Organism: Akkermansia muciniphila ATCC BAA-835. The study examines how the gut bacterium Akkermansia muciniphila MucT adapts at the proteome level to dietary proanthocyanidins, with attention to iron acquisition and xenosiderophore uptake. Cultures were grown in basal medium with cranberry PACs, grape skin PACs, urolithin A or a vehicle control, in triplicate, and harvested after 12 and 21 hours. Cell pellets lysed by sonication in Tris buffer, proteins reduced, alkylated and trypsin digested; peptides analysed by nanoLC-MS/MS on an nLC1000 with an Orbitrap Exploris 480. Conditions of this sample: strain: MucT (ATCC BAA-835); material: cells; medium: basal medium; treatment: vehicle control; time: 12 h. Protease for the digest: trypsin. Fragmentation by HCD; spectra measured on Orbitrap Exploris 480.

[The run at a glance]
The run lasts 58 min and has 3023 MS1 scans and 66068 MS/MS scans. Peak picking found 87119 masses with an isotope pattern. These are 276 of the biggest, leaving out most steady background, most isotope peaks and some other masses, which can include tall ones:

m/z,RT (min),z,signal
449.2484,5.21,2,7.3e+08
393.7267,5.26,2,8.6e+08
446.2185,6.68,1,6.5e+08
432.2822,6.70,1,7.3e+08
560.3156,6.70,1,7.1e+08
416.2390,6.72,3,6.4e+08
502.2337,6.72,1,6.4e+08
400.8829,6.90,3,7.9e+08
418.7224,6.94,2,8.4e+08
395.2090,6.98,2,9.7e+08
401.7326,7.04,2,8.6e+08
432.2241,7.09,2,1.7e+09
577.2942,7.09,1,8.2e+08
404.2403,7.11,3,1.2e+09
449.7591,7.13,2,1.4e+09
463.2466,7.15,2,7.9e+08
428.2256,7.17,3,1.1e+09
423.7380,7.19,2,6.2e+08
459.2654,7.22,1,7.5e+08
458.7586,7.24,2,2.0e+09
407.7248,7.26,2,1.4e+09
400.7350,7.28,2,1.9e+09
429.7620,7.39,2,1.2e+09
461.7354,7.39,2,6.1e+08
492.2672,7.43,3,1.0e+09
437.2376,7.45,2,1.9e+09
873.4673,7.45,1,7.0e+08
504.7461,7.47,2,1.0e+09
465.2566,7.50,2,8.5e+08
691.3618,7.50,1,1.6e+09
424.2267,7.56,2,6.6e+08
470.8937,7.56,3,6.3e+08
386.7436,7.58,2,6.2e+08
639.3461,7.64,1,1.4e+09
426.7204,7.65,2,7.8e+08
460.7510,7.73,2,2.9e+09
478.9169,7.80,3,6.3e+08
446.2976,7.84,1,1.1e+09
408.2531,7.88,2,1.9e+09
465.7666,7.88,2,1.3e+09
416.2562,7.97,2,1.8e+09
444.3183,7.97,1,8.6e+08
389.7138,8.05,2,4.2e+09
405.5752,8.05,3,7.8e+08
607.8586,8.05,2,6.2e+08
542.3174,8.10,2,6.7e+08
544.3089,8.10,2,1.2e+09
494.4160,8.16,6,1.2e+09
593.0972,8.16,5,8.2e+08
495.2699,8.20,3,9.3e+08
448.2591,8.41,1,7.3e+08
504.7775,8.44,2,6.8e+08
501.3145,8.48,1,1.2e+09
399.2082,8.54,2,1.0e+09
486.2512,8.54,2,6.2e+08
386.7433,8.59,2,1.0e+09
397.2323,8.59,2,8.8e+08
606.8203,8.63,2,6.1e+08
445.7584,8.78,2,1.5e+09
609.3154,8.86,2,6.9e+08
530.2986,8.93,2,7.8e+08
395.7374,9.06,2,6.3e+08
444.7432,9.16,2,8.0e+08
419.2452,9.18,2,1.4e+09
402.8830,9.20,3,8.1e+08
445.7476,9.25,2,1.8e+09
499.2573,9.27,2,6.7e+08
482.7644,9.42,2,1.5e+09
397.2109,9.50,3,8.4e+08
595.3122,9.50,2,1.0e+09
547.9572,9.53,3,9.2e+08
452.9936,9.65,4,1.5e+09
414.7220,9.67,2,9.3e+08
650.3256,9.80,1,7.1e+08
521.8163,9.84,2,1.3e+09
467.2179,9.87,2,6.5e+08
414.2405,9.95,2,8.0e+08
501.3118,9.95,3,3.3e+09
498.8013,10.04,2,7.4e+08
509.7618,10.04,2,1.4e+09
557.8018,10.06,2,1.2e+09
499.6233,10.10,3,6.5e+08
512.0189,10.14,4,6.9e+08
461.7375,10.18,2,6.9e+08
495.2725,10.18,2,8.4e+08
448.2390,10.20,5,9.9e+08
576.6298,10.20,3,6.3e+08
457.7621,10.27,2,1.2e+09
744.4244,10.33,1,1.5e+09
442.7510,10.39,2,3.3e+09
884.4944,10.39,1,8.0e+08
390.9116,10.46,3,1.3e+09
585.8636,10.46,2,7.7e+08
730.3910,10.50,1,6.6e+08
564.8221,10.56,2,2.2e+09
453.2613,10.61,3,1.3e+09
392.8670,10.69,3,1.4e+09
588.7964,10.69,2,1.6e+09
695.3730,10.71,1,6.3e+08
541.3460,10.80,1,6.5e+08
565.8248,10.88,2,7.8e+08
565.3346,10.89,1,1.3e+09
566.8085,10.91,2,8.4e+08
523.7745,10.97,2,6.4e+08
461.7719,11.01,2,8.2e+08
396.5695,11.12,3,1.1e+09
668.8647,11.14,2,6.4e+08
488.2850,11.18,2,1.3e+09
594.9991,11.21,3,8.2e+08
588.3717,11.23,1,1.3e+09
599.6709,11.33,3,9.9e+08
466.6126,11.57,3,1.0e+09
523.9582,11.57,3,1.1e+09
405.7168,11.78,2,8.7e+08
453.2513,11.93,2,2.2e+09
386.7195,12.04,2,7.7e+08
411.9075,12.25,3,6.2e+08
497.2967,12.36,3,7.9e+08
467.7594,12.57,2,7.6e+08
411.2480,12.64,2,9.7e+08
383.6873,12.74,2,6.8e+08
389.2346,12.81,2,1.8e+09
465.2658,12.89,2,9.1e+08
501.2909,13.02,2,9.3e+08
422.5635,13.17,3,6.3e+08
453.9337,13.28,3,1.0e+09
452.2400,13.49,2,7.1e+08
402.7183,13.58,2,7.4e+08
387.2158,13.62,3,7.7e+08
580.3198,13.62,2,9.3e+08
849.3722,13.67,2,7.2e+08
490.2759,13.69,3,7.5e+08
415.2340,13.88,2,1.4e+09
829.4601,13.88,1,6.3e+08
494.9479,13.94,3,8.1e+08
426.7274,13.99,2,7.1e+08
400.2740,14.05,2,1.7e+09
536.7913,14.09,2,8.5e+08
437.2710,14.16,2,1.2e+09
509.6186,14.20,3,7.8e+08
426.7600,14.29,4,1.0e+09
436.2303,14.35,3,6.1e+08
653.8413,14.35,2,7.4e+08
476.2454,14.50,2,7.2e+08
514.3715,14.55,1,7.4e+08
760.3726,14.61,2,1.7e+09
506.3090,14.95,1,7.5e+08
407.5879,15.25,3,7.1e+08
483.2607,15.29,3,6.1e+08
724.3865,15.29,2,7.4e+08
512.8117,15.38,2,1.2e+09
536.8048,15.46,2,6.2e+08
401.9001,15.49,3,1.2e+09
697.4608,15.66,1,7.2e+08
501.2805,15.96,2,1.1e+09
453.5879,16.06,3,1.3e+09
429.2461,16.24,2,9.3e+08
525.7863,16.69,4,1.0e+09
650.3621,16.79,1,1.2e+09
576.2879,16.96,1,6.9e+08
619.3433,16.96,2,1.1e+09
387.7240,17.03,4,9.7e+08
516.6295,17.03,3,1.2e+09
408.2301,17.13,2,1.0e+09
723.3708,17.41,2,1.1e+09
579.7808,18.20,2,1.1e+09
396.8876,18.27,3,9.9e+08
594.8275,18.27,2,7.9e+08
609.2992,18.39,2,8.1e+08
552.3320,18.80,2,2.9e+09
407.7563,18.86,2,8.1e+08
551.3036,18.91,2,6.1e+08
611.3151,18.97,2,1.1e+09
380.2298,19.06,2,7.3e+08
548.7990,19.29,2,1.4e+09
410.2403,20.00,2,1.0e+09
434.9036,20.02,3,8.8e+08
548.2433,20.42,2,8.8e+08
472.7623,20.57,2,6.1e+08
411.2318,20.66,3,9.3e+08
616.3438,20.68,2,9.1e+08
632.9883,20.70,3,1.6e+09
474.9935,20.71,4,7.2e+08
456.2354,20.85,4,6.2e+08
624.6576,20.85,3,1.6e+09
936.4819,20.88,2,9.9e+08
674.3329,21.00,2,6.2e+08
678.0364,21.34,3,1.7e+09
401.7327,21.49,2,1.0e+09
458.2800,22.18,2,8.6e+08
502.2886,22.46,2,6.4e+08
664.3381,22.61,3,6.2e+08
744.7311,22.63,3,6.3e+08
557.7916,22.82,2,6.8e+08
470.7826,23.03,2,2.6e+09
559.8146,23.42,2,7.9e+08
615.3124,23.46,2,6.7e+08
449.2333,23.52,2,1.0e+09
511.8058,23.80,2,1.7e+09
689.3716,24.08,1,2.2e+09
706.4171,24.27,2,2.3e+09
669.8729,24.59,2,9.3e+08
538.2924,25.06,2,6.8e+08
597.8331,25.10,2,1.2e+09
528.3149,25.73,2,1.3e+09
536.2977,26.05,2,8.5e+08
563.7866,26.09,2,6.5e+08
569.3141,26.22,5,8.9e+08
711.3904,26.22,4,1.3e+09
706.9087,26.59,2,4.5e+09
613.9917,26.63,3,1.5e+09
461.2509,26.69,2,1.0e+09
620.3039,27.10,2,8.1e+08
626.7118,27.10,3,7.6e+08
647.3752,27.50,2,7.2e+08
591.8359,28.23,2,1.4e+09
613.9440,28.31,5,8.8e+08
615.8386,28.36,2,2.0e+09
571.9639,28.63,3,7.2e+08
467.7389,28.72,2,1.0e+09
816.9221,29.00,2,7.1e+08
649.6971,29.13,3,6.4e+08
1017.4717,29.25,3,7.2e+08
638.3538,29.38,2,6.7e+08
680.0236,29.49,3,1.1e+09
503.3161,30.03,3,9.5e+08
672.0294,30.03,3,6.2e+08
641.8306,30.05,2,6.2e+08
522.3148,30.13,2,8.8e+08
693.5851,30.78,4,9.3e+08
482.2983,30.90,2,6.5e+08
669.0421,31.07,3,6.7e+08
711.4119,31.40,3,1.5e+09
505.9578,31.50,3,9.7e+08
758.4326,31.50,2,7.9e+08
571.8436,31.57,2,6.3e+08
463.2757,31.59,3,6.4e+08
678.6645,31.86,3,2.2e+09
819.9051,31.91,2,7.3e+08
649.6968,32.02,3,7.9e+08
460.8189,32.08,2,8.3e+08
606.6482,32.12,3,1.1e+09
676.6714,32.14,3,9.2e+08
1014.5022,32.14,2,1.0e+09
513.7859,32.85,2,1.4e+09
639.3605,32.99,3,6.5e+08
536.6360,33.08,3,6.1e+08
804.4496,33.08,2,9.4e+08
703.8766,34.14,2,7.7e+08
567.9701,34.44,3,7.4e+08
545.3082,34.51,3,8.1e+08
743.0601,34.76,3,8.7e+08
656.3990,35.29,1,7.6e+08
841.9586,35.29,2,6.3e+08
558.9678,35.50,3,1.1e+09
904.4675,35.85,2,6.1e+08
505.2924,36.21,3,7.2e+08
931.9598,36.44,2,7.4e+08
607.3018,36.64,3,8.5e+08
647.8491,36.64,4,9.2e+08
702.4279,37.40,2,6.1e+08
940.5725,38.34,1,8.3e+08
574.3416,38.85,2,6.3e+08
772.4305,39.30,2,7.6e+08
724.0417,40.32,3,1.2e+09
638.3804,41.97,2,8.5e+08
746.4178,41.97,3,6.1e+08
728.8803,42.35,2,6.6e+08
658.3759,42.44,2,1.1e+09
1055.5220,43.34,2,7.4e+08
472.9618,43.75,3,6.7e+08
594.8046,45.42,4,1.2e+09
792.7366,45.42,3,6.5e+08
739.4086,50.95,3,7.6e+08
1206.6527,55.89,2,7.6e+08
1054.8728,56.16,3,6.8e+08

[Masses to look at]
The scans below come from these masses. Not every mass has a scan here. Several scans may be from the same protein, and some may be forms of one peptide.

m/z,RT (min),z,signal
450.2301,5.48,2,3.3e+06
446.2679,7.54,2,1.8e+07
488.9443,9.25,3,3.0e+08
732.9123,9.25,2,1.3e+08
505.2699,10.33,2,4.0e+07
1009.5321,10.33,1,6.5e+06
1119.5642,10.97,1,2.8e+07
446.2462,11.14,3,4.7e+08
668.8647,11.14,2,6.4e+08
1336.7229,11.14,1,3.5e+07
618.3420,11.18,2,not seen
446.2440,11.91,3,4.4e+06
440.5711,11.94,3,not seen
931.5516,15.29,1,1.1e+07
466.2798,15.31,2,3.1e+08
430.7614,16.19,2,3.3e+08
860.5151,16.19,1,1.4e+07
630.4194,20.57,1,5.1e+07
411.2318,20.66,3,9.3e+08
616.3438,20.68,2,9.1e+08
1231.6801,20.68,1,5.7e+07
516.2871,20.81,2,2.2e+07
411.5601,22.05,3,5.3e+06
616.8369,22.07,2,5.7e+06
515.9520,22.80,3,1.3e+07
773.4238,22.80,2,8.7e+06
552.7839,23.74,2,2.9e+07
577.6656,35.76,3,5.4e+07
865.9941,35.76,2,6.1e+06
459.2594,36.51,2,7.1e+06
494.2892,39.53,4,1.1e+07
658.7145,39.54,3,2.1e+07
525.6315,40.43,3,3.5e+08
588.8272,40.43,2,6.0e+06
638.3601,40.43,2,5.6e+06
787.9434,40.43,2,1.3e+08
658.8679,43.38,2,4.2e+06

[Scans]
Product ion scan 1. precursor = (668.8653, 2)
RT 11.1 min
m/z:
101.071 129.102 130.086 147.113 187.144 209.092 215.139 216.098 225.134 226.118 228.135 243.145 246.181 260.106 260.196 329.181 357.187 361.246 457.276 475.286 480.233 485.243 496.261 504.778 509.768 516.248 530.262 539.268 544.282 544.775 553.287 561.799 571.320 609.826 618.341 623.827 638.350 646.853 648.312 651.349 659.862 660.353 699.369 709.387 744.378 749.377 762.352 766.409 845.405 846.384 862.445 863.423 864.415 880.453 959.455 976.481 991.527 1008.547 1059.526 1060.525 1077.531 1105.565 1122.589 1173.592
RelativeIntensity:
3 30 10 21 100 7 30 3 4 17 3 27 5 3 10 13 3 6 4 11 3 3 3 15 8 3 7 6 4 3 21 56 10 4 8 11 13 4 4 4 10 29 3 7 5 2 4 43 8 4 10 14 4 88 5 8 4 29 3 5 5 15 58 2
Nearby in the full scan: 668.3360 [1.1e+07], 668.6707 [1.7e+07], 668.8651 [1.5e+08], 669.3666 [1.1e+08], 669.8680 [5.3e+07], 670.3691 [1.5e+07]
Likeliest peptide: TINKNGAYNTLK (0.99)
Protein: Large ribosomal subunit protein bL28 (rpmB, B2URC9)
Fragment assignments: 187.144 a2, 880.453 y8, 1122.589 y10, 561.799 y10++, 766.409 y7, 215.139 b2, 129.102 y1-H2O, 1008.547 y9, 660.353 p-NH3++, 243.145 internal NK, 553.287 y10-NH3++, 147.113 y1, 504.778 y9++, 1105.565 y10-NH3, 863.423 y8-NH3, 638.350 y5, 329.181 b3, 475.286 y4, 659.862 p-H2O++, 862.445 b8, 260.196 y2, 130.086 y1-NH3, 571.320 b5, 618.341 y11++, 976.481 b9, 530.262 b10-H2O++, 709.387 y6, 361.246 y3, 539.268 b10++, 959.455 b9-NH3, 1077.531 b10, 609.826 y11-NH3++, 991.527 y9-NH3, 457.276 b4, 357.187 internal NKN, 496.261 y9-NH3++, 1059.526 b10-H2O, 216.098 internal NT, 480.233 b9-NH3++, 228.135 internal IN, 749.377 y7-NH3, 1173.592 b11-NH3

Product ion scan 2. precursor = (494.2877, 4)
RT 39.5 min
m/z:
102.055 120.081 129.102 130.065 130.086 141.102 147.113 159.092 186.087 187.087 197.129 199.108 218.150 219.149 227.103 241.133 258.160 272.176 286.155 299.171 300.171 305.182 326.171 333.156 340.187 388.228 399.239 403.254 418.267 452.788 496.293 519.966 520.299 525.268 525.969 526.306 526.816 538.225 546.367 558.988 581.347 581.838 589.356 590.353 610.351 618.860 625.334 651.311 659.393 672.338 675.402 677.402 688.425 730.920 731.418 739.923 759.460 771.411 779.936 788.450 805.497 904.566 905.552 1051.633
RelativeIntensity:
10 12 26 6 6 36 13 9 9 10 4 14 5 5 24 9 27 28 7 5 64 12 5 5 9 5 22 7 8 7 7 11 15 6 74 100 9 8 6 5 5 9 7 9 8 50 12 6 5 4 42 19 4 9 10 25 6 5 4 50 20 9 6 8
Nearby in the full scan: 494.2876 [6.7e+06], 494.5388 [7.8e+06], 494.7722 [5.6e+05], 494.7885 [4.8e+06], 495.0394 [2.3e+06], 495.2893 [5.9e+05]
Likeliest peptide: IWVPELGQFVKMKISAK (0.99)
Protein: Large ribosomal subunit protein bL28 (rpmB, B2URC9)
Fragment assignments: 526.306 y14+++ 13C, 525.969 y14+++, 300.171 b2, 618.860 y11++, 788.450 y14++, 675.402 y12++, 272.176 a2, 258.160 internal WV-CO, 129.102 y1-H2O, 739.923 y13++, 227.103 internal PE, 399.239 b3, 805.497 y7, 677.402 y6, 199.108 internal PE-CO, 147.113 y1, 305.182 y3, 625.334 b5, 120.081 immonium F, 102.055 immonium E, 731.418 y13-NH3++, 590.353 y10++, 904.566 y8, 186.087 internal GQ, 340.187 internal PEL, 159.092 immonium W, 730.920 y13-H2O++, 581.838 y10-NH3++, 1051.633 y9, 418.267 y4, 610.351 y11-NH3++, 452.788 y8++, 286.155 internal WV, 496.293 b4, 403.254 y7++, 130.086 y1-NH3, 525.268 internal PELGQ, 326.171 internal VPE, 581.347 y10-H2O++, 333.156 internal GQF, 218.150 y2, 299.171 internal LGQ, 659.393 y6-H2O, 558.988 y15+++, 672.338 internal PELGQF, 197.129 internal VP, 779.936 y14-NH3++

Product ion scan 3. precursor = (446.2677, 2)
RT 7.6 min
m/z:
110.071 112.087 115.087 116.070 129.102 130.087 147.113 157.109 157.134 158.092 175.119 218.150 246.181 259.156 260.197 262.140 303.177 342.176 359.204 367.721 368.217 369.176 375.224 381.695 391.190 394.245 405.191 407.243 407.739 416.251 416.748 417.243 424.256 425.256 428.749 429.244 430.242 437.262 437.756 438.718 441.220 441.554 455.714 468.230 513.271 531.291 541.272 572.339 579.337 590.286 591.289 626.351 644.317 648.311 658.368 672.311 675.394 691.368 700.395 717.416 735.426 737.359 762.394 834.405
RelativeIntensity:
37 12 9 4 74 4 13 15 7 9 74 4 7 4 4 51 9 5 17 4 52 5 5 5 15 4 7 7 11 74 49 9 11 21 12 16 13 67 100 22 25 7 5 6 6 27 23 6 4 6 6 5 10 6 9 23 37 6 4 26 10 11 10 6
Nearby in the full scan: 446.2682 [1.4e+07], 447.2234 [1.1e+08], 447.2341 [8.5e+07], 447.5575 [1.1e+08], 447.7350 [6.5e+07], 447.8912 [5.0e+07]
Likeliest peptide: none found
Seems to contain ions of: TGRPEMHTAPSR (3+), giving 175.119 y1, 359.204 y3, 430.242 y4, 531.291 y5, 541.272 b5, 672.311 b6

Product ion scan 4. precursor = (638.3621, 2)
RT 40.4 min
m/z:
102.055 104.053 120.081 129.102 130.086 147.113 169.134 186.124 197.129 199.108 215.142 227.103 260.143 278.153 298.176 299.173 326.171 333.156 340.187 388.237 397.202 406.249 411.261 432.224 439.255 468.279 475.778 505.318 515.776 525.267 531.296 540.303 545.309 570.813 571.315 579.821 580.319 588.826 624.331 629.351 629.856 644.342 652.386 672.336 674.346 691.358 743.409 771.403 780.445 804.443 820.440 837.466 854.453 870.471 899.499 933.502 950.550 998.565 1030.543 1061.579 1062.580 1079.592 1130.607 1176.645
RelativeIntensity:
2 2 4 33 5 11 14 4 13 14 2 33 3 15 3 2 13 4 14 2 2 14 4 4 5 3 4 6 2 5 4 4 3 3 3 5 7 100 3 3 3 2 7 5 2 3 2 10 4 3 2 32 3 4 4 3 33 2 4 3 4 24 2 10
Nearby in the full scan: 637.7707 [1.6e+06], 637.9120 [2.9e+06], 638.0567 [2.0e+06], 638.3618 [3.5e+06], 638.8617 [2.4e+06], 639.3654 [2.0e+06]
Likeliest peptide: VPELGQFVKMK (0.99)
Protein: Large ribosomal subunit protein bL28 (rpmB, B2URC9)
Fragment assignments: 588.826 y10++, 227.103 internal PE, 129.102 y1-H2O, 950.550 y8, 837.466 y7, 1079.592 y9, 278.153 y2, 169.134 a2, 199.108 internal PE-CO, 406.249 y3, 340.187 internal PEL, 326.171 b3, 197.129 b2, 147.113 y1, 1176.645 y10, 771.403 b7, 652.386 y5, 580.319 y10-H2O++ 13C, 505.318 y4, 579.821 y10-H2O++, 130.086 y1-NH3, 525.267 internal PELGQ, 439.255 b4, 672.336 internal PELGQF, 870.471 b8, 531.296 y9-H2O++, 475.778 y8++, 120.081 immonium F, 411.261 a4, 780.445 y6, 540.303 y9++, 333.156 internal GQF, 432.224 internal GQFV, 1062.580 y9-H2O 13C, 1061.579 y9-H2O, 260.143 y2-H2O, 624.331 b6, 629.856 p-H2O++ 13C, 298.176 a3, 629.351 p-H2O++, 743.409 a7, 299.173 internal LGQ, 388.237 y3-H2O, 102.055 immonium E, 104.053 immonium M, 820.440 y7-NH3, 998.565 b9

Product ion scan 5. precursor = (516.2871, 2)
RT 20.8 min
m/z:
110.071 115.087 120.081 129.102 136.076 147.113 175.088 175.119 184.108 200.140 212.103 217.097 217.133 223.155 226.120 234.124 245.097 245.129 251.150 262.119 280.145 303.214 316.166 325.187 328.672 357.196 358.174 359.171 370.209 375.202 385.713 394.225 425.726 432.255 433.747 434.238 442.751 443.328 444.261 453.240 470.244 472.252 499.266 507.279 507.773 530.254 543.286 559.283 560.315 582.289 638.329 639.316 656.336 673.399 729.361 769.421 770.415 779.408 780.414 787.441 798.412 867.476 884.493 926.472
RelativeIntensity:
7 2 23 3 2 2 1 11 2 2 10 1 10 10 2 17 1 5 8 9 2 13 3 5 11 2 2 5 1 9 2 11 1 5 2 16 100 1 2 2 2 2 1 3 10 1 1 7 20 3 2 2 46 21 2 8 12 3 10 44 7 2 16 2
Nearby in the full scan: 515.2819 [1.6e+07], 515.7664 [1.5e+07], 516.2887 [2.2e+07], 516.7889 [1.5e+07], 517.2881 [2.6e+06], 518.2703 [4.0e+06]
Likeliest peptide: FPNLQEKR (0.99)
Protein: Large ribosomal subunit protein bL28 (rpmB, B2URC9)
Fragment assignments: 442.751 y7++, 787.441 y6, 120.081 immonium F, 673.399 y5, 560.315 y4, 434.238 y7-NH3++, 884.493 y7, 303.214 y2, 770.415 y6-NH3, 394.225 y6++, 175.119 y1, 212.103 internal PN, 217.133 a2, 507.773 p-NH3++, 245.129 b2, 432.255 y3, 359.171 b3, 325.187 internal PNL, 507.279 p-H2O++, 582.289 internal PNLQE, 472.252 b4, 867.476 y7-NH3, 444.261 a4, 729.361 b6, 385.713 y6-NH3++, 433.747 y7-H2O++, 184.108 internal PN-CO, 543.286 y4-NH3

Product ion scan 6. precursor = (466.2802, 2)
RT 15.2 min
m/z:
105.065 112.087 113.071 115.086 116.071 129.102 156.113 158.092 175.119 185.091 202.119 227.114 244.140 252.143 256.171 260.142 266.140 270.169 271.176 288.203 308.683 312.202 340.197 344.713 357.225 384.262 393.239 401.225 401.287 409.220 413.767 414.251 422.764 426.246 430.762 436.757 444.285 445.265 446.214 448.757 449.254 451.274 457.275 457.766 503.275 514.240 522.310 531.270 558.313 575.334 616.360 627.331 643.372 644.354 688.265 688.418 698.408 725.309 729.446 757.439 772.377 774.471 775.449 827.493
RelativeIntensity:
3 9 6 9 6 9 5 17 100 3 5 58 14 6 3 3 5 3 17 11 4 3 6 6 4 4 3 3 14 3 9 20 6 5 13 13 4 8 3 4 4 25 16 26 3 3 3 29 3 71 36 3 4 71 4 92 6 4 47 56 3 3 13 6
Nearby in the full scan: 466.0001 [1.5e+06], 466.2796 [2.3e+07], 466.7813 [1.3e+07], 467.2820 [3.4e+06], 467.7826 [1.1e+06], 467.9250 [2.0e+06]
Likeliest peptide: SRIC[Propionamide]IIR (0.90)
Protein: Large ribosomal subunit protein bL28 (rpmB, B2URC9)
Fragment assignments: 175.119 y1, 688.418 y5, 644.354 b5, 575.334 y4, 227.114 b2-NH3, 757.439 b6, 729.446 a6, 616.360 a5, 531.270 b4, 457.766 p-NH3++, 414.251 y6-NH3++, 271.176 y2-NH3, 158.092 y1-NH3, 457.275 p-H2O++, 244.140 b2, 401.287 y3, 288.203 y2, 112.087 immonium R-NH3, 340.197 b3-NH3, 422.764 y6++, 344.713 y5++, 827.493 y6-NH3, 266.140 b4++, 357.225 b3, 384.262 y3-NH3, 401.225 internal IC[Propionamide]I, 627.331 b5-NH3, 514.240 b4-NH3, 503.275 a4

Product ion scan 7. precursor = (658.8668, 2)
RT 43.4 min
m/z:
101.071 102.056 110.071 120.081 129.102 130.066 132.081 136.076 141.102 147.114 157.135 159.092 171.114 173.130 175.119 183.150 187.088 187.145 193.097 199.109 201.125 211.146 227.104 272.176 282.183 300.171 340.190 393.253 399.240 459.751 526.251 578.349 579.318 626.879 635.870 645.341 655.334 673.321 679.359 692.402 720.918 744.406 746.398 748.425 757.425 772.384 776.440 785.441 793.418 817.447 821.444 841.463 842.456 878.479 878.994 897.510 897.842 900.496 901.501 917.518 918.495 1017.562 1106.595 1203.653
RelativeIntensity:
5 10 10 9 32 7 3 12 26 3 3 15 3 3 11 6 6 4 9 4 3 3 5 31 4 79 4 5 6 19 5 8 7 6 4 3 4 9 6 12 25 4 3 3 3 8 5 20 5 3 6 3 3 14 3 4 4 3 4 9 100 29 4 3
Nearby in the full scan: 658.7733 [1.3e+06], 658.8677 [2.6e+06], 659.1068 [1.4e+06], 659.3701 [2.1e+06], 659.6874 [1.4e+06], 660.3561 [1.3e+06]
Compared with scan 2, the neutral mass is about 657.40 Da lighter. The peaks in common include scan 2's b2, b3 and y1. Shifted by that mass, divided by the ion's charge: scan 2's y14++ to 459.751 (y8++ here).
Likeliest peptide: IWVPELGQ[Deamidated]FVK (0.98)
Protein: Large ribosomal subunit protein bL28 (rpmB, B2URC9)
Fragment assignments: 918.495 y8, 300.171 b2, 129.102 y1-H2O, 272.176 a2, 1017.562 y9, 459.751 y8++, 159.092 immonium W, 692.402 y6, 102.056 immonium E, 673.321 internal PELGQ[Deamidated]F, 120.081 immonium F, 579.318 y5, 399.240 b3, 821.444 y7, 227.104 internal PE, 526.251 internal PELGQ[Deamidated], 393.253 y3, 340.190 internal PEL, 199.109 internal PE-CO, 901.501 y8-H2O 13C, 900.496 y8-H2O, 147.114 y1, 1203.653 y10, 171.114 internal LG

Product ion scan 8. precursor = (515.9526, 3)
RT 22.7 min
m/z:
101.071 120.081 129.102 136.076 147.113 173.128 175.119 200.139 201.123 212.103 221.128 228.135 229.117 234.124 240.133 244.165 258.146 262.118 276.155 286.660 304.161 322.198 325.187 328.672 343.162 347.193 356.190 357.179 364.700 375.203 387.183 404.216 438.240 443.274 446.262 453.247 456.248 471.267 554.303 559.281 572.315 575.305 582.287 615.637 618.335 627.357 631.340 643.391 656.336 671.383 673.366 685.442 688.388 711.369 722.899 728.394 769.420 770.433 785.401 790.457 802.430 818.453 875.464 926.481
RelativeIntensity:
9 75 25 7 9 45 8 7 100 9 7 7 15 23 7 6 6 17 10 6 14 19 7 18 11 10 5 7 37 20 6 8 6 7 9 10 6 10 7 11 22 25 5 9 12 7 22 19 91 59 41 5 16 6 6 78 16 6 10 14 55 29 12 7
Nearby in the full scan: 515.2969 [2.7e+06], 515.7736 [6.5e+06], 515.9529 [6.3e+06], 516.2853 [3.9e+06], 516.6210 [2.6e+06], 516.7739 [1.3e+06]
Likeliest peptide: TVNRTVFPNLQEK (0.99)
Protein: Large ribosomal subunit protein bL28 (rpmB, B2URC9)
Fragment assignments: 201.123 b2, 728.394 y6, 120.081 immonium F, 671.383 b6, 173.128 a2, 673.366 y11++, 364.700 y6++, 818.453 b7, 129.102 y1-H2O, 572.315 b5, 631.340 y5, 643.391 a6, 790.457 a7, 875.464 y7, 276.155 y2, 453.247 internal PNLQ, 471.267 b4, 147.113 y1, 212.103 internal PN, 101.071 immonium Q, 404.216 y3, 554.303 b5-H2O, 200.139 internal NL-CO, 228.135 internal NL, 325.187 internal PNL, 443.274 a4, 258.146 y2-H2O, 286.660 b5++, 722.899 y12++, 387.183 y3-NH3, 711.369 y6-NH3, 582.287 internal PNLQE, 356.190 y6-NH3++
Looks chimeric with: DINIEVAEK (2+), giving 229.117 b2, 343.162 b3, 347.193 y3, 446.262 y4, 456.248 b4, 575.305 y5, 688.388 y6, 802.430 y7

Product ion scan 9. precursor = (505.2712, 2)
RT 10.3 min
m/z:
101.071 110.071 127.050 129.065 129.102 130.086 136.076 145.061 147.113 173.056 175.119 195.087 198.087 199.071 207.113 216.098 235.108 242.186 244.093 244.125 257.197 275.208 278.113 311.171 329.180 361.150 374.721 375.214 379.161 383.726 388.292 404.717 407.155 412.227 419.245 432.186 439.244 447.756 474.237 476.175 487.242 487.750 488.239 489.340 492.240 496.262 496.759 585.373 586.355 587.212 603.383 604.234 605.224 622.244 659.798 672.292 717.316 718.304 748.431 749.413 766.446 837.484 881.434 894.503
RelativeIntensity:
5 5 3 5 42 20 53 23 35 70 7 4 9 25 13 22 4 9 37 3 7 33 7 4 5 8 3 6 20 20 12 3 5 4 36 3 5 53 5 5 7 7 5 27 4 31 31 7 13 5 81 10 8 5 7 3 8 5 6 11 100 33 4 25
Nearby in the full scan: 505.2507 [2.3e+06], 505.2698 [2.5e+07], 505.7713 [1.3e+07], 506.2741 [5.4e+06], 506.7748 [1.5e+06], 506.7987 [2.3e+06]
Likeliest peptide: N[Deamidated]GAYNTLKK (0.99)
Protein: Large ribosomal subunit protein bL28 (rpmB, B2URC9)
Fragment assignments: 766.446 y6, 603.383 y5, 173.056 b2, 136.076 immonium Y, 447.756 y8++, 129.102 y1-H2O, 244.093 b3, 419.245 y7++, 147.113 y1, 275.208 y2, 837.484 y7, 496.759 p-NH3++, 496.262 p-H2O++, 489.340 y4, 894.503 y8, 145.061 a2, 216.098 a3, 383.726 y6++, 130.086 y1-NH3, 379.161 a4, 586.355 y5-NH3, 207.113 internal AY-CO, 388.292 y3, 749.413 y6-NH3, 604.234 b6-H2O, 242.186 internal LK, 605.224 b6-NH3, 717.316 b7-H2O, 257.197 y2-H2O, 585.373 y5-H2O, 278.113 internal YN, 375.214 y6-NH3++, 748.431 y6-H2O, 129.065 internal GA, 407.155 b4, 329.180 internal NTL, 101.071 internal GA-CO, 439.244 y8-NH3++, 622.244 b6, 718.304 b7-NH3, 235.108 internal AY, 311.171 internal NTL-H2O, 374.721 y6-H2O++

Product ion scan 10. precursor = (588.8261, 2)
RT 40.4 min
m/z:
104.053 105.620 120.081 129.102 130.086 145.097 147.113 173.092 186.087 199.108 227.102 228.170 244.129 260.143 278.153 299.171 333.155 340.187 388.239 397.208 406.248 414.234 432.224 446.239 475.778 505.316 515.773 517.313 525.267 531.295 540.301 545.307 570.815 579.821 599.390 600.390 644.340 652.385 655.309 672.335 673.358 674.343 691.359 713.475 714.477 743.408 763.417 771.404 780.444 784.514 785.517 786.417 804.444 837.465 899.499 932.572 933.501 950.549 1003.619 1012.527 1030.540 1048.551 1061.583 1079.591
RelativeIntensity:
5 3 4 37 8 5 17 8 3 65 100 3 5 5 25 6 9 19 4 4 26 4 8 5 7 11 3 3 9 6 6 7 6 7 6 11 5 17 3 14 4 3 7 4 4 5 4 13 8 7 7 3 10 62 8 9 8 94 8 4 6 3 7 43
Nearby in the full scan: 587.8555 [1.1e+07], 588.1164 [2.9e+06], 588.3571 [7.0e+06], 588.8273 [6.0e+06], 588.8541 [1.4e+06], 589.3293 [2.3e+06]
Compared with scan 4, this peptide measures about 99.07 Da lighter. The two peak together, so the shorter may have broken off the longer in the ion source. Shared peaks include that scan's y4, y5, y6, y7, y8, y8++, y9 and y9++. Shifted by that mass: scan 4's b3 to 227.102 (b2 here), b4 to 340.187 (b3 here), b6 to 525.267 (b5 here), b7 to 672.335 (b6 here), b8 to 771.404 (b7 here).
Likeliest peptide: PELGQFVKMK (0.99)
Protein: Large ribosomal subunit protein bL28 (rpmB, B2URC9)
Fragment assignments: 227.102 b2, 950.549 y8, 199.108 a2, 837.465 y7, 1079.591 y9, 129.102 y1-H2O, 406.248 y3, 278.153 y2, 340.187 b3, 147.113 y1, 652.385 y5, 672.335 b6, 771.404 b7, 505.316 y4, 333.155 internal GQF, 525.267 b5, 899.499 b8, 780.444 y6, 432.224 internal GQFV, 130.086 y1-NH3, 1061.583 y9-H2O, 475.778 y8++, 579.821 p-H2O++, 531.295 y9-H2O++, 1030.540 b9, 299.171 internal LGQ, 540.301 y9++, 446.239 internal LGQF, 644.340 a6, 743.408 a7, 260.143 y2-H2O, 104.053 immonium M, 120.081 immonium F, 397.208 b4, 1012.527 b9-H2O, 388.239 y3-H2O, 763.417 y6-NH3, 186.087 internal GQ, 515.773 b9++, 228.170 internal VK, 655.309 b6-NH3

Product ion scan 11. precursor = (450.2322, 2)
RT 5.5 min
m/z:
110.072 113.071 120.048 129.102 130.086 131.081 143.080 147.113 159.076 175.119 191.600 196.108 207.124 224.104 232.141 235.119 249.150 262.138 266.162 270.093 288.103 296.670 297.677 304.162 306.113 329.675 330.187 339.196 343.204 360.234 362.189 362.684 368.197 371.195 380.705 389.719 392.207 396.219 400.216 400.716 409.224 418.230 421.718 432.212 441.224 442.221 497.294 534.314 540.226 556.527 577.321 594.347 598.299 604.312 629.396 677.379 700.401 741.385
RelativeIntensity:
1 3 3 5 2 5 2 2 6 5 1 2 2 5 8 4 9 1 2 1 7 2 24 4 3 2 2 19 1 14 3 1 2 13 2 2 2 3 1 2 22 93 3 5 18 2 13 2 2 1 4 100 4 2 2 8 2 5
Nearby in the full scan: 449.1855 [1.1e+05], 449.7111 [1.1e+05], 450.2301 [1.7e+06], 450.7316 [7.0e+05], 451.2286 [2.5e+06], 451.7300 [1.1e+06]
Likeliest peptide: GTM[Oxidation]PHKGR (0.99)
Protein: Large ribosomal subunit protein bL28 (rpmB, B2URC9)
Fragment assignments: 594.347 y5, 418.230 p-CH4SO++, 297.677 y5++, 339.196 y6-CH4SO++, 441.224 p-H2O++, 360.234 y3, 371.195 y6++, 497.294 y4, 249.150 y4++, 232.141 y2, 288.103 b3-H2O, 159.076 b2, 741.385 y6, 175.119 y1, 131.081 a2, 235.119 internal PH, 577.321 y5-NH3, 421.718 y7++, 306.113 b3, 389.719 y7-CH4SO++, 540.226 b5, 207.124 internal PH-CO, 266.162 internal HK, 110.072 immonium H, 362.684 y6-NH3++

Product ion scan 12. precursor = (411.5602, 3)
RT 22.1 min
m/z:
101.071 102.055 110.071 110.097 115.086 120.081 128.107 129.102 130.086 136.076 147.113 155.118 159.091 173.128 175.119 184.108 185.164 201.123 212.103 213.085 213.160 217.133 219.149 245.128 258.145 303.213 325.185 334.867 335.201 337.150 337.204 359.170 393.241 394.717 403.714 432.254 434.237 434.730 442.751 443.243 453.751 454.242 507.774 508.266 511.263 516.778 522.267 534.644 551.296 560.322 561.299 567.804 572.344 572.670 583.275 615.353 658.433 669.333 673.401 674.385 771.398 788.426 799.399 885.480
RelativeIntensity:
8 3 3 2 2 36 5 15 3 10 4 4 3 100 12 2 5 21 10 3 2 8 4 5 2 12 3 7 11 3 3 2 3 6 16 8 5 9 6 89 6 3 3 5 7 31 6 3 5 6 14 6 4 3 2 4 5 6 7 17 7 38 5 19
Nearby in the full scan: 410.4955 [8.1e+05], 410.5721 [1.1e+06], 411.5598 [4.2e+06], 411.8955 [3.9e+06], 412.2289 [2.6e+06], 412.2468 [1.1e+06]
Relative to scan 5, this peptide measures about 201.10 Da heavier. The peaks in common include that scan's y1, y2 and y3.
Likeliest peptide: TVFPNLQ[Deamidated]EKR (0.70); or TVFPN[Deamidated]LQEKR (0.30)
Protein: Large ribosomal subunit protein bL28 (rpmB, B2URC9)
Fragment assignments for the first candidate: 173.128 a2, 443.243 y7++, 788.426 y6, 120.081 immonium F, 516.778 y8++, 201.123 b2, 885.480 y7, 674.385 y5, 561.299 y4, 175.119 y1, 303.213 y2, 212.103 internal PN, 434.730 y7-NH3++, 217.133 internal FP-CO, 432.254 y3, 771.398 y6-NH3, 394.717 y6++, 508.266 y8-NH3++, 245.128 internal FP, 434.237 y7-H2O++, 507.774 y8-H2O++, 102.055 immonium E, 325.185 internal PNL, 359.170 internal FPN, 258.145 internal EK, 184.108 internal PN-CO, 583.275 internal PNLQ[Deamidated]E

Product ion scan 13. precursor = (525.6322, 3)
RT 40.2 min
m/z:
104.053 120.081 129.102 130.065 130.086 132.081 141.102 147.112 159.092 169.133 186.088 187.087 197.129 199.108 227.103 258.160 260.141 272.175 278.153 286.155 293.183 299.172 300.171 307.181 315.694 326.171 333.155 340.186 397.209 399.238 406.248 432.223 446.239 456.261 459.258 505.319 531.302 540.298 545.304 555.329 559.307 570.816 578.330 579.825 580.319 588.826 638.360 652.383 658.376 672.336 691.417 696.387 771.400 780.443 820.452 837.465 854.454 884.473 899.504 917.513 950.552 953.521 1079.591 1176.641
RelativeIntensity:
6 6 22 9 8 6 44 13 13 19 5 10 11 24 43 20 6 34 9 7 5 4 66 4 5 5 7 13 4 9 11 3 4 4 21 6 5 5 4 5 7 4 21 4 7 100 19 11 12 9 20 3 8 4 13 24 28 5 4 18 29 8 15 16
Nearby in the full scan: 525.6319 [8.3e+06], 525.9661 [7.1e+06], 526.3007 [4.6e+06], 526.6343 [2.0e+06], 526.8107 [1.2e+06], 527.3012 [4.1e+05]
Against scan 4, this peptide measures about 299.17 Da heavier. The two peak together, so the shorter may have broken off the longer in the ion source. Recurring here: that scan's y5, y6, y7, y8, y9, y9++, y10 and y10++.
Likeliest peptide: IWVPELGQFVKMK (0.99)
Protein: Large ribosomal subunit protein bL28 (rpmB, B2URC9)
Fragment assignments: 588.826 y10++, 300.171 b2, 227.103 internal PE, 272.175 a2, 950.552 y8, 837.465 y7, 199.108 internal PE-CO, 129.102 y1-H2O, 258.160 internal WV-CO, 638.360 y11++, 169.133 internal VP-CO, 1176.641 y10, 1079.591 y9, 159.092 immonium W, 340.186 internal PEL, 147.112 y1, 406.248 y3, 652.383 y5, 197.129 internal VP, 278.153 y2, 399.238 b3, 672.336 internal PELGQF, 130.086 y1-NH3, 333.155 internal GQF, 286.155 internal WV, 260.141 y2-H2O, 104.053 immonium M, 120.081 immonium F, 505.319 y4, 326.171 internal VPE, 540.298 y9++, 186.088 internal GQ, 299.172 internal LGQ, 446.239 internal LGQF, 579.825 y10-H2O++, 780.443 y6, 397.209 internal PELG, 432.223 internal GQFV

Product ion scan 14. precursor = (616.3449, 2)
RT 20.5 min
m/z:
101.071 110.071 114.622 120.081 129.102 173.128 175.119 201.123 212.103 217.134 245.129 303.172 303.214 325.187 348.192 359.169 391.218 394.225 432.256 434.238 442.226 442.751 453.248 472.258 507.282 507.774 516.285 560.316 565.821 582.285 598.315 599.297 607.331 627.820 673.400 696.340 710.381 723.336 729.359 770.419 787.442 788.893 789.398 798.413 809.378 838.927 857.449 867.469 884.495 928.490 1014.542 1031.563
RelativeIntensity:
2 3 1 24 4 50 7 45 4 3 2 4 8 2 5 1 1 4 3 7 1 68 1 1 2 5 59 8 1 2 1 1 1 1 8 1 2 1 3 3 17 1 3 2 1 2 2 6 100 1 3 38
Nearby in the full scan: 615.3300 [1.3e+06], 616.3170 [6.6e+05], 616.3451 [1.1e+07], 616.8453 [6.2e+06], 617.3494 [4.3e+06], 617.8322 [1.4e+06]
Compared with scan 5, this peptide measures about 200.12 Da heavier. The peaks in common include scan 5's y2, y3, y4, y5, y6, y6++, y7 and y7++.
Likeliest peptide: TVFPNLQEKR (0.99)
Protein: Large ribosomal subunit protein bL28 (rpmB, B2URC9)
Fragment assignments: 884.495 y7, 442.751 y7++, 516.285 y8++, 173.128 a2, 201.123 b2, 1031.563 y8, 120.081 immonium F, 787.442 y6, 560.316 y4, 303.214 y2, 673.400 y5, 175.119 y1, 434.238 y7-NH3++, 867.469 y7-NH3, 348.192 b3, 507.774 y8-NH3++, 212.103 internal PN, 394.225 y6++, 770.419 y6-NH3, 432.256 y3, 217.134 internal FP-CO, 1014.542 y8-NH3, 507.282 y8-H2O++, 245.129 internal FP, 325.187 internal PNL, 101.071 immonium Q, 582.285 internal PNLQE, 710.381 internal PNLQEK, 565.821 y9++, 359.169 internal FPN, 453.248 internal PNLQ, 472.258 internal FPNL

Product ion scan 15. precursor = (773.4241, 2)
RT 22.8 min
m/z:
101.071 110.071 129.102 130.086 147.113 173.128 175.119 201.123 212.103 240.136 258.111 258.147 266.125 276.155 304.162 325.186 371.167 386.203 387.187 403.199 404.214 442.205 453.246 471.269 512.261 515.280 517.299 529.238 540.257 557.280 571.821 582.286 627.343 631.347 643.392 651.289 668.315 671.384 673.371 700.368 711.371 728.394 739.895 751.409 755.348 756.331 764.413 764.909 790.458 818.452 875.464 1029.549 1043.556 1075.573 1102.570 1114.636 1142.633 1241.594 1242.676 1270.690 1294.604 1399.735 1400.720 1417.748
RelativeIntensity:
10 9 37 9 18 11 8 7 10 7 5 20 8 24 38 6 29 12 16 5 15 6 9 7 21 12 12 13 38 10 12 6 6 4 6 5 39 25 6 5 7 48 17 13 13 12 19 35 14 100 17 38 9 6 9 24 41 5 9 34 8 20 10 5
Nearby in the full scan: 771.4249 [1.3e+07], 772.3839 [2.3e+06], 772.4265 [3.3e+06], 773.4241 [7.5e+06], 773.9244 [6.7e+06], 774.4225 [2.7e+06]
Same neutral mass as scan 8, at another charge and at about the same time. Recurring here: that scan's b7, y1, y2, y3, y5, y6, y7 and y11++.
Likeliest peptide: TVNRTVFPNLQEK (0.99)
Protein: Large ribosomal subunit protein bL28 (rpmB, B2URC9)
Fragment assignments: 818.452 b7, 728.394 y6, 1142.633 b10, 1029.549 b9, 129.102 y1-H2O, 764.909 p-NH3++, 1270.690 b11, 671.384 b6, 1114.636 a10, 276.155 y2, 1399.735 b12, 258.147 y2-H2O, 764.413 p-H2O++, 147.113 y1, 875.464 y7, 387.187 y3-NH3, 404.214 y3, 790.458 a7, 517.299 y4, 515.280 b9++, 386.203 y3-H2O, 571.821 b10++, 173.128 a2, 101.071 immonium Q, 212.103 internal PN, 453.246 internal PNLQ, 130.086 y1-NH3, 711.371 y6-NH3, 201.123 b2, 471.269 b4, 673.371 y11++, 582.286 internal PNLQE, 325.186 internal PNL, 1075.573 y9, 643.392 a6, 258.111 internal QE, 700.368 b12++, 631.347 y5

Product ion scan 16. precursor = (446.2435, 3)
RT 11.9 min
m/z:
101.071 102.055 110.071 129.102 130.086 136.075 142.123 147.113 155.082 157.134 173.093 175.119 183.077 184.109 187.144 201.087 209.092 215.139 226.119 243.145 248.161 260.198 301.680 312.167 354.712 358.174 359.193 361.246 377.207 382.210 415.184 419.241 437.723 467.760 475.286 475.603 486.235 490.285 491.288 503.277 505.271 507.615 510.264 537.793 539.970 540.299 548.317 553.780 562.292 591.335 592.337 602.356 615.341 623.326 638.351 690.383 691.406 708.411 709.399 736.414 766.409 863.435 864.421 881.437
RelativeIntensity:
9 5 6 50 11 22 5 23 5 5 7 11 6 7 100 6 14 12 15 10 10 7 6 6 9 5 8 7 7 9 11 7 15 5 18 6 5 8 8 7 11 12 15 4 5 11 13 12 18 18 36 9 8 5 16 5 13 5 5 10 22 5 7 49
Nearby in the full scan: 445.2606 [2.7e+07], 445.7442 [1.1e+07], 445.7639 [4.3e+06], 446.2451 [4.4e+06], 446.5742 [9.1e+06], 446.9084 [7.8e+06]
Same neutral mass as scan 1, in a different charge state. The peaks in common include that scan's b2, y1, y2, y3, y4, y5, y6 and y7.
Likeliest peptide: TINKNGAYNTLK (0.90)
Protein: Large ribosomal subunit protein bL28 (rpmB, B2URC9)
Fragment assignments: 187.144 a2, 129.102 y1-H2O, 147.113 y1, 136.075 immonium Y, 766.409 y7, 475.286 y4, 638.351 y5, 215.139 b2, 130.086 y1-NH3, 260.198 y2, 361.246 y3, 709.399 y6, 863.435 y8-NH3

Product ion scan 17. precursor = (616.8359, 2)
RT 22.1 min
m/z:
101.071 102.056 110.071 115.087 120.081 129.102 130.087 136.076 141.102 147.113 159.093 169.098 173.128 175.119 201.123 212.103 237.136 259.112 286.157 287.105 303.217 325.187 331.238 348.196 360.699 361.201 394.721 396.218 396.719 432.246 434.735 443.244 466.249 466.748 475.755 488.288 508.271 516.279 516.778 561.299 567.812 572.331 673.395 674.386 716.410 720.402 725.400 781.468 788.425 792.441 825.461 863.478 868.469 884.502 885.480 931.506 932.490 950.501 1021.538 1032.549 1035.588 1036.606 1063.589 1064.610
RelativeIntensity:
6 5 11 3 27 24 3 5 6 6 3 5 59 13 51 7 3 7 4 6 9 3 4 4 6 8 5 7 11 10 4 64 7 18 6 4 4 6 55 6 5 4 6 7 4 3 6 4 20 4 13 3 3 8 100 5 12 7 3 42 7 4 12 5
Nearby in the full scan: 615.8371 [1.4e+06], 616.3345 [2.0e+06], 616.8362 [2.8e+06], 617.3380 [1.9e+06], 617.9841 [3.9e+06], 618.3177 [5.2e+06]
Relative to scan 14, the neutral mass is about 0.98 Da heavier. Recurring here: scan 14's b2, b3, y1 and y2. Moved by the same mass, divided by the ion's charge: scan 14's y4 to 561.299, y5 to 674.386, y6 to 788.425, y6++ to 394.721, y7 to 885.480.
Likeliest peptide: TVFPNLQ[Deamidated]EKR (0.95)
Protein: Large ribosomal subunit protein bL28 (rpmB, B2URC9)
Fragment assignments: 885.480 y7, 443.244 y7++, 173.128 a2, 516.778 y8++, 201.123 b2, 1032.549 y8, 120.081 immonium F, 788.425 y6, 175.119 y1, 303.217 y2, 212.103 internal PN, 674.386 y5, 561.299 y4, 394.721 y6++, 102.056 immonium E, 348.196 b3, 434.735 y7-NH3++, 325.187 internal PNL

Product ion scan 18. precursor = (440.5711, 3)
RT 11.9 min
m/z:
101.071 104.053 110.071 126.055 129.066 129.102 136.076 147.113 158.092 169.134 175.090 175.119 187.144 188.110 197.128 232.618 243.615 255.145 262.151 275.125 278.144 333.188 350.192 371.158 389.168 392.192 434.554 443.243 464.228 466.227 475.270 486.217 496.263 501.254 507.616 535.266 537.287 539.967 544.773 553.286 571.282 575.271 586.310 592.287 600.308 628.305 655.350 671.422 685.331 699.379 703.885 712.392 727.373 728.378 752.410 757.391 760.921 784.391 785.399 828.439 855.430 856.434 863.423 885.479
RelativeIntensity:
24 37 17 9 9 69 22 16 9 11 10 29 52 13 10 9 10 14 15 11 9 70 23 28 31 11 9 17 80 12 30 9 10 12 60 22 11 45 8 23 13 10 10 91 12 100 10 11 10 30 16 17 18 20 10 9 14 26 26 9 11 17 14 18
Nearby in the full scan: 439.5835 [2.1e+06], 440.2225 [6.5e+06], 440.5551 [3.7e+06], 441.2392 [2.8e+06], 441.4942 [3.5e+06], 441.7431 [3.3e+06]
Likeliest peptide: not identified

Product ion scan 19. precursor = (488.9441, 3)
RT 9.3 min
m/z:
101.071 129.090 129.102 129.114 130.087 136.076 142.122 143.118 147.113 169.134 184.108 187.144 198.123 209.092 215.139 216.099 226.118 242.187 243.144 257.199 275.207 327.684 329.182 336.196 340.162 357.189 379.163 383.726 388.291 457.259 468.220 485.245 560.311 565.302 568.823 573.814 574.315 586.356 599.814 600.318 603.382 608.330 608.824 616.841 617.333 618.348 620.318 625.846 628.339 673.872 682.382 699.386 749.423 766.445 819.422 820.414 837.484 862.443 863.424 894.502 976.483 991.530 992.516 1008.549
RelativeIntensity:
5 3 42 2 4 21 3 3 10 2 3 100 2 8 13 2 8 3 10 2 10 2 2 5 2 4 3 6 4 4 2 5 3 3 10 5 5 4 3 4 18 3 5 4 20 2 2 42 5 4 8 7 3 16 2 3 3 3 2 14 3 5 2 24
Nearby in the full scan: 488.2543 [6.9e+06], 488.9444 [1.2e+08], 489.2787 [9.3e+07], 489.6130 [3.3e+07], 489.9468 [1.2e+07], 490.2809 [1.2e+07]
Against scan 1, this peptide measures about 128.09 Da heavier. Shared peaks include scan 1's b2, b3, b8, b9 and y1. Moved by the same mass: that scan's y2 to 388.291 (y3 here), y4 to 603.382 (y5 here), y5 to 766.445 (y6 here), y6 to 837.484 (y7 here), y7 to 894.502 (y8 here).
Likeliest peptide: TINKNGAYNTLKK (0.99)
Protein: Large ribosomal subunit protein bL28 (rpmB, B2URC9)
Fragment assignments: 187.144 a2, 129.102 y1-H2O, 625.846 y11++, 1008.549 y9, 136.076 immonium Y, 617.333 y11-NH3++, 603.382 y5, 766.445 y6, 894.502 y8, 215.139 b2, 275.207 y2, 568.823 y10++, 243.144 internal NK, 147.113 y1, 682.382 y12++, 383.726 y6++, 628.339 b6, 130.087 y1-NH3, 388.291 y3, 586.356 y5-NH3, 357.189 internal NKN, 616.841 y11-H2O++, 673.872 y12-NH3++, 837.484 y7, 560.311 y10-NH3++, 379.163 internal YNT, 242.187 internal LK, 862.443 b8, 976.483 b9, 749.423 y6-NH3, 216.099 internal NT, 329.182 b3, 257.199 y2-H2O

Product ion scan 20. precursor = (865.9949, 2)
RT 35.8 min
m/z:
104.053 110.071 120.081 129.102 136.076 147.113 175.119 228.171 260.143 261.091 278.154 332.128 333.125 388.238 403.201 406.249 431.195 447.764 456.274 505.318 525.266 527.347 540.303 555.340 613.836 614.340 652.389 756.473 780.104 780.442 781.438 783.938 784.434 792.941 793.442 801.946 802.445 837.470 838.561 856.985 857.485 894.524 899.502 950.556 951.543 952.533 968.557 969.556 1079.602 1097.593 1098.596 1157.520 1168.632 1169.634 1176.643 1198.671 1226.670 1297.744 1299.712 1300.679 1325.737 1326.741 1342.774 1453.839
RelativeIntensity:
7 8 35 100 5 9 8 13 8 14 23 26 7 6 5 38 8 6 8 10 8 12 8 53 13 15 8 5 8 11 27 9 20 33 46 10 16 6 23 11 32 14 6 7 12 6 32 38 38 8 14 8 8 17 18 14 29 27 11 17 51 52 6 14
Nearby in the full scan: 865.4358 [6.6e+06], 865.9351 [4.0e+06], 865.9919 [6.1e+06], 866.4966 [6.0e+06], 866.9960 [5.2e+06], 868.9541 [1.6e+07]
Against scan 13, this peptide measures about 156.10 Da heavier. The peaks in common include that scan's y1, y2, y3, y4, y6, y7, y8 and y10. Shifted by that mass: that scan's b2 to 456.274 (b3 here), b3 to 555.340 (b4 here).
Likeliest peptide: RIWVPELGQFVKMK (0.99)
Protein: Large ribosomal subunit protein bL28 (rpmB, B2URC9)
Fragment assignments: 129.102 y1-H2O, 555.340 b4, 1326.741 b11 13C, 1325.737 b11, 793.442 b13++ 13C, 406.249 y3, 1079.602 b9, 120.081 immonium F, 792.941 b13++, 857.485 p-NH3++, 1226.670 b10, 781.438 b6, 1297.744 a11, 278.154 y2, 784.434 b13-NH3++, 1176.643 y10, 614.340 b10++ 13C, 1198.671 a10, 894.524 b7, 1453.839 b12, 613.836 b10++, 228.171 internal VK, 951.543 b8, 527.347 a4, 856.985 p-H2O++, 780.442 y6, 505.318 y4, 147.113 y1, 783.938 b13-H2O++, 456.274 b3, 540.303 b9++, 652.389 b5, 260.143 y2-H2O, 525.266 internal PELGQ, 104.053 immonium M, 950.556 y8, 447.764 b7++, 837.470 y7, 388.238 y3-H2O
Looks chimeric with: MEAVMAEPDAVNALIR (2+), giving 175.119 y1, 261.091 b2, 332.128 b3, 431.195 b4, 756.473 y7, 968.557 y9, 1097.593 y10, 1168.632 y11

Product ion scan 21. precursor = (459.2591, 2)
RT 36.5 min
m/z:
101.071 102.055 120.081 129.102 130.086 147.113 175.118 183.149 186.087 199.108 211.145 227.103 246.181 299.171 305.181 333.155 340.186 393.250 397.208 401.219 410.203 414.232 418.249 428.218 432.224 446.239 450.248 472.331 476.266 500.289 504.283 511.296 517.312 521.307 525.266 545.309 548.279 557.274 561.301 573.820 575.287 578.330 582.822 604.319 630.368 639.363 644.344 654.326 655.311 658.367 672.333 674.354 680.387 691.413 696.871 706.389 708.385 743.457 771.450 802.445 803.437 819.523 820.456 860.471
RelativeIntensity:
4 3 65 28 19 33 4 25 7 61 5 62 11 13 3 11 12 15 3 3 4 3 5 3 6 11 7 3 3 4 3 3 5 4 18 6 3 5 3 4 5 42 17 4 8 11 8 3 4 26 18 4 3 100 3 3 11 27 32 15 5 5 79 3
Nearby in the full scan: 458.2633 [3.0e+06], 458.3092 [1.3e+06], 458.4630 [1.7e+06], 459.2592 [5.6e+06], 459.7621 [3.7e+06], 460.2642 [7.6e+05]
Relative to scan 10, the neutral mass is about 259.13 Da lighter. The peaks in common include that scan's b2, b3, b4, b5, b6 and y1. Shifted by that mass: scan 10's y4 to 246.181 (y2 here), y5 to 393.250 (y3 here), y6 to 521.307 (y4 here), y7 to 578.330 (y5 here), y8 to 691.413 (y6 here).
Likeliest peptide: PELGQFVK (0.99)
Protein: Large ribosomal subunit protein bL28 (rpmB, B2URC9)
Fragment assignments: 691.413 y6, 820.456 y7, 120.081 immonium F, 227.103 b2, 199.108 a2, 578.330 y5, 147.113 y1, 129.102 y1-H2O, 130.086 y1-NH3, 525.266 b5, 672.333 b6, 393.250 y3, 802.445 y7-H2O, 299.171 internal LGQ, 340.186 b3, 446.239 internal LGQF, 246.181 y2, 333.155 internal GQF, 644.344 a6, 186.087 internal GQ, 450.248 p-H2O++, 432.224 internal GQFV, 803.437 y7-NH3, 655.311 b6-NH3, 101.071 immonium Q, 521.307 y4, 654.326 b6-H2O, 397.208 b4, 102.055 immonium E, 561.301 y5-NH3, 504.283 y4-NH3

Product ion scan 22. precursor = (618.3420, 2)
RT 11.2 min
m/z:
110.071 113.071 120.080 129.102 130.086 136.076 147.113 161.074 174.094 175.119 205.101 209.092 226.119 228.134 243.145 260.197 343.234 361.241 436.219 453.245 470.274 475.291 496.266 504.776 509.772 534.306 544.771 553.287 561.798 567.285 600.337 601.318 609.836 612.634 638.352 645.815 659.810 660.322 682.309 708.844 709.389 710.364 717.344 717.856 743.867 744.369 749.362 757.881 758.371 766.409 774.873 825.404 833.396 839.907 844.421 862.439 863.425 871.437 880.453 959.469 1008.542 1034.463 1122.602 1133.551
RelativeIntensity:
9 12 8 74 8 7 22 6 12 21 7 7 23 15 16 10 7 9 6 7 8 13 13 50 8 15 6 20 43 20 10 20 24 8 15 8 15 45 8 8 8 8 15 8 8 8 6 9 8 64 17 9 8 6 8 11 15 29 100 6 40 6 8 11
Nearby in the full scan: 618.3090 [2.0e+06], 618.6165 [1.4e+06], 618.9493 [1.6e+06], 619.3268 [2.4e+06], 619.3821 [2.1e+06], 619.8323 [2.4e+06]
Against scan 16, this peptide measures about 101.04 Da lighter. Shared peaks include that scan's y1, y2, y3, y4, y5, y6 and y7.
Likeliest peptide: INKNGAYNTLK (0.99)
Protein: Large ribosomal subunit protein bL28 (rpmB, B2URC9)
Fragment assignments: 880.453 y8, 129.102 y1-H2O, 766.409 y7, 504.776 y9++, 561.798 y10++, 1008.542 y9, 147.113 y1, 553.287 y10-NH3++, 243.145 internal NK, 863.425 y8-NH3, 228.134 b2, 638.352 y5, 496.266 y9-NH3++, 475.291 y4, 862.439 y8-H2O, 260.197 y2, 361.241 y3, 744.369 b7-NH3, 709.389 y6, 1122.602 y10, 470.274 b4, 130.086 y1-NH3, 136.076 immonium Y, 453.245 b4-NH3, 343.234 y3-H2O

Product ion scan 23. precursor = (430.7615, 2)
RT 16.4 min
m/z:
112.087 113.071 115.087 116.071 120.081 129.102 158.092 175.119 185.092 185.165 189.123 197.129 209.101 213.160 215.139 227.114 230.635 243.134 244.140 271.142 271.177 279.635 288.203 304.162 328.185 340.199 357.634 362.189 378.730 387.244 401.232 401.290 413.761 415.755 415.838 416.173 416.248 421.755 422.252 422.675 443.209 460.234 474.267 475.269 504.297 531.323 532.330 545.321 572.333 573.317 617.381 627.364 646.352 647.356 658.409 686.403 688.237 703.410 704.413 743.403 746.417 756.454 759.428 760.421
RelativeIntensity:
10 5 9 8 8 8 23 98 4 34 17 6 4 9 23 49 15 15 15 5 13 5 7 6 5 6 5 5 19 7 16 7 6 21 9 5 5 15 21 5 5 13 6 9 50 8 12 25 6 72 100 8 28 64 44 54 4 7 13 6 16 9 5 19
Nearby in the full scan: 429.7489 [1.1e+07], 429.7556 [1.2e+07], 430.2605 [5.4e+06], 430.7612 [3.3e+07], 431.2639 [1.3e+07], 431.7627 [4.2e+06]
Against scan 6, this peptide measures about 71.04 Da lighter. The peaks in common include scan 6's b2, y1, y2 and y3. Moved by the same mass: scan 6's b4 to 460.234, b5 to 573.317, b6 to 686.403, y4 to 504.297, y5 to 617.381.
Likeliest peptide: SRICIIR (0.99)
Protein: Large ribosomal subunit protein bL28 (rpmB, B2URC9)
Fragment assignments: 617.381 y5, 175.119 y1, 573.317 b5, 686.403 b6, 504.297 y4, 227.114 b2-NH3, 658.409 a6, 545.321 a5, 158.092 y1-NH3, 422.252 p-NH3++, 378.730 y6-NH3++, 421.755 p-H2O++, 244.140 b2, 271.177 y2-NH3, 460.234 b4, 112.087 immonium R-NH3, 756.454 y6-NH3, 387.244 y6++, 288.203 y2, 401.290 y3, 340.199 b3-NH3, 443.209 b4-NH3

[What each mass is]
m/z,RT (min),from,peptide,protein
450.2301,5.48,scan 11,GTM[Oxidation]PHKGR,rpmB
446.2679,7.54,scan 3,unknown,-
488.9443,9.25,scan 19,TINKNGAYNTLKK,rpmB
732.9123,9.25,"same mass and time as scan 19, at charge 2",TINKNGAYNTLKK,rpmB
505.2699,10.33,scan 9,N[Deamidated]GAYNTLKK,rpmB
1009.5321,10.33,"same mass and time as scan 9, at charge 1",N[Deamidated]GAYNTLKK,rpmB
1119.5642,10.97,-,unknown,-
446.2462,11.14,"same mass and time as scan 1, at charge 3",TINKNGAYNTLK,rpmB
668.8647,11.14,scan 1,TINKNGAYNTLK,rpmB
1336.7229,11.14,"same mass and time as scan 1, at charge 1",TINKNGAYNTLK,rpmB
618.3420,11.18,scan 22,INKNGAYNTLK,rpmB
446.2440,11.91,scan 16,TINKNGAYNTLK,rpmB
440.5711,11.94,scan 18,unknown,-
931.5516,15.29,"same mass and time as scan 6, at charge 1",SRIC[Propionamide]IIR,rpmB
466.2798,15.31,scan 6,SRIC[Propionamide]IIR,rpmB
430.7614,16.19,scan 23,SRICIIR,rpmB
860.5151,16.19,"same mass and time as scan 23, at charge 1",SRICIIR,rpmB
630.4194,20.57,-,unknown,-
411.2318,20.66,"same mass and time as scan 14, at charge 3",TVFPNLQEKR,rpmB
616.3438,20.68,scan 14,TVFPNLQEKR,rpmB
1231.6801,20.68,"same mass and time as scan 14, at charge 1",TVFPNLQEKR,rpmB
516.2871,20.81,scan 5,FPNLQEKR,rpmB
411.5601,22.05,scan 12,TVFPNLQ[Deamidated]EKR (site uncertain),rpmB
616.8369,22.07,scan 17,TVFPNLQ[Deamidated]EKR,rpmB
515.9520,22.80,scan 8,TVNRTVFPNLQEK,rpmB
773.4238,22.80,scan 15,TVNRTVFPNLQEK,rpmB
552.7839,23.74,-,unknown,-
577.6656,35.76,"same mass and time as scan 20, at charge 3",RIWVPELGQFVKMK,rpmB
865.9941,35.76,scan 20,RIWVPELGQFVKMK,rpmB
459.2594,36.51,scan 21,PELGQFVK,rpmB
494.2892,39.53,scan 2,IWVPELGQFVKMKISAK,rpmB
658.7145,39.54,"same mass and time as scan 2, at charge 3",IWVPELGQFVKMKISAK,rpmB
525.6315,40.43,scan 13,IWVPELGQFVKMK,rpmB
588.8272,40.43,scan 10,PELGQFVKMK,rpmB
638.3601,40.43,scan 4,VPELGQFVKMK,rpmB
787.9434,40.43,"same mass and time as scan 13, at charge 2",IWVPELGQFVKMK,rpmB
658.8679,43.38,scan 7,IWVPELGQ[Deamidated]FVK,rpmB

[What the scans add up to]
- Scans 1, 2, 4, 5, 6, 7, 8, 9, 10, 11, 12, 13, 14, 15, 16, 17, 19, 20, 21, 22 and 23: 16 peptides of Large ribosomal subunit protein bL28 (rpmB, B2URC9). These scans cover residues 2-16, 37-67 and 71-83 of its 87 residues.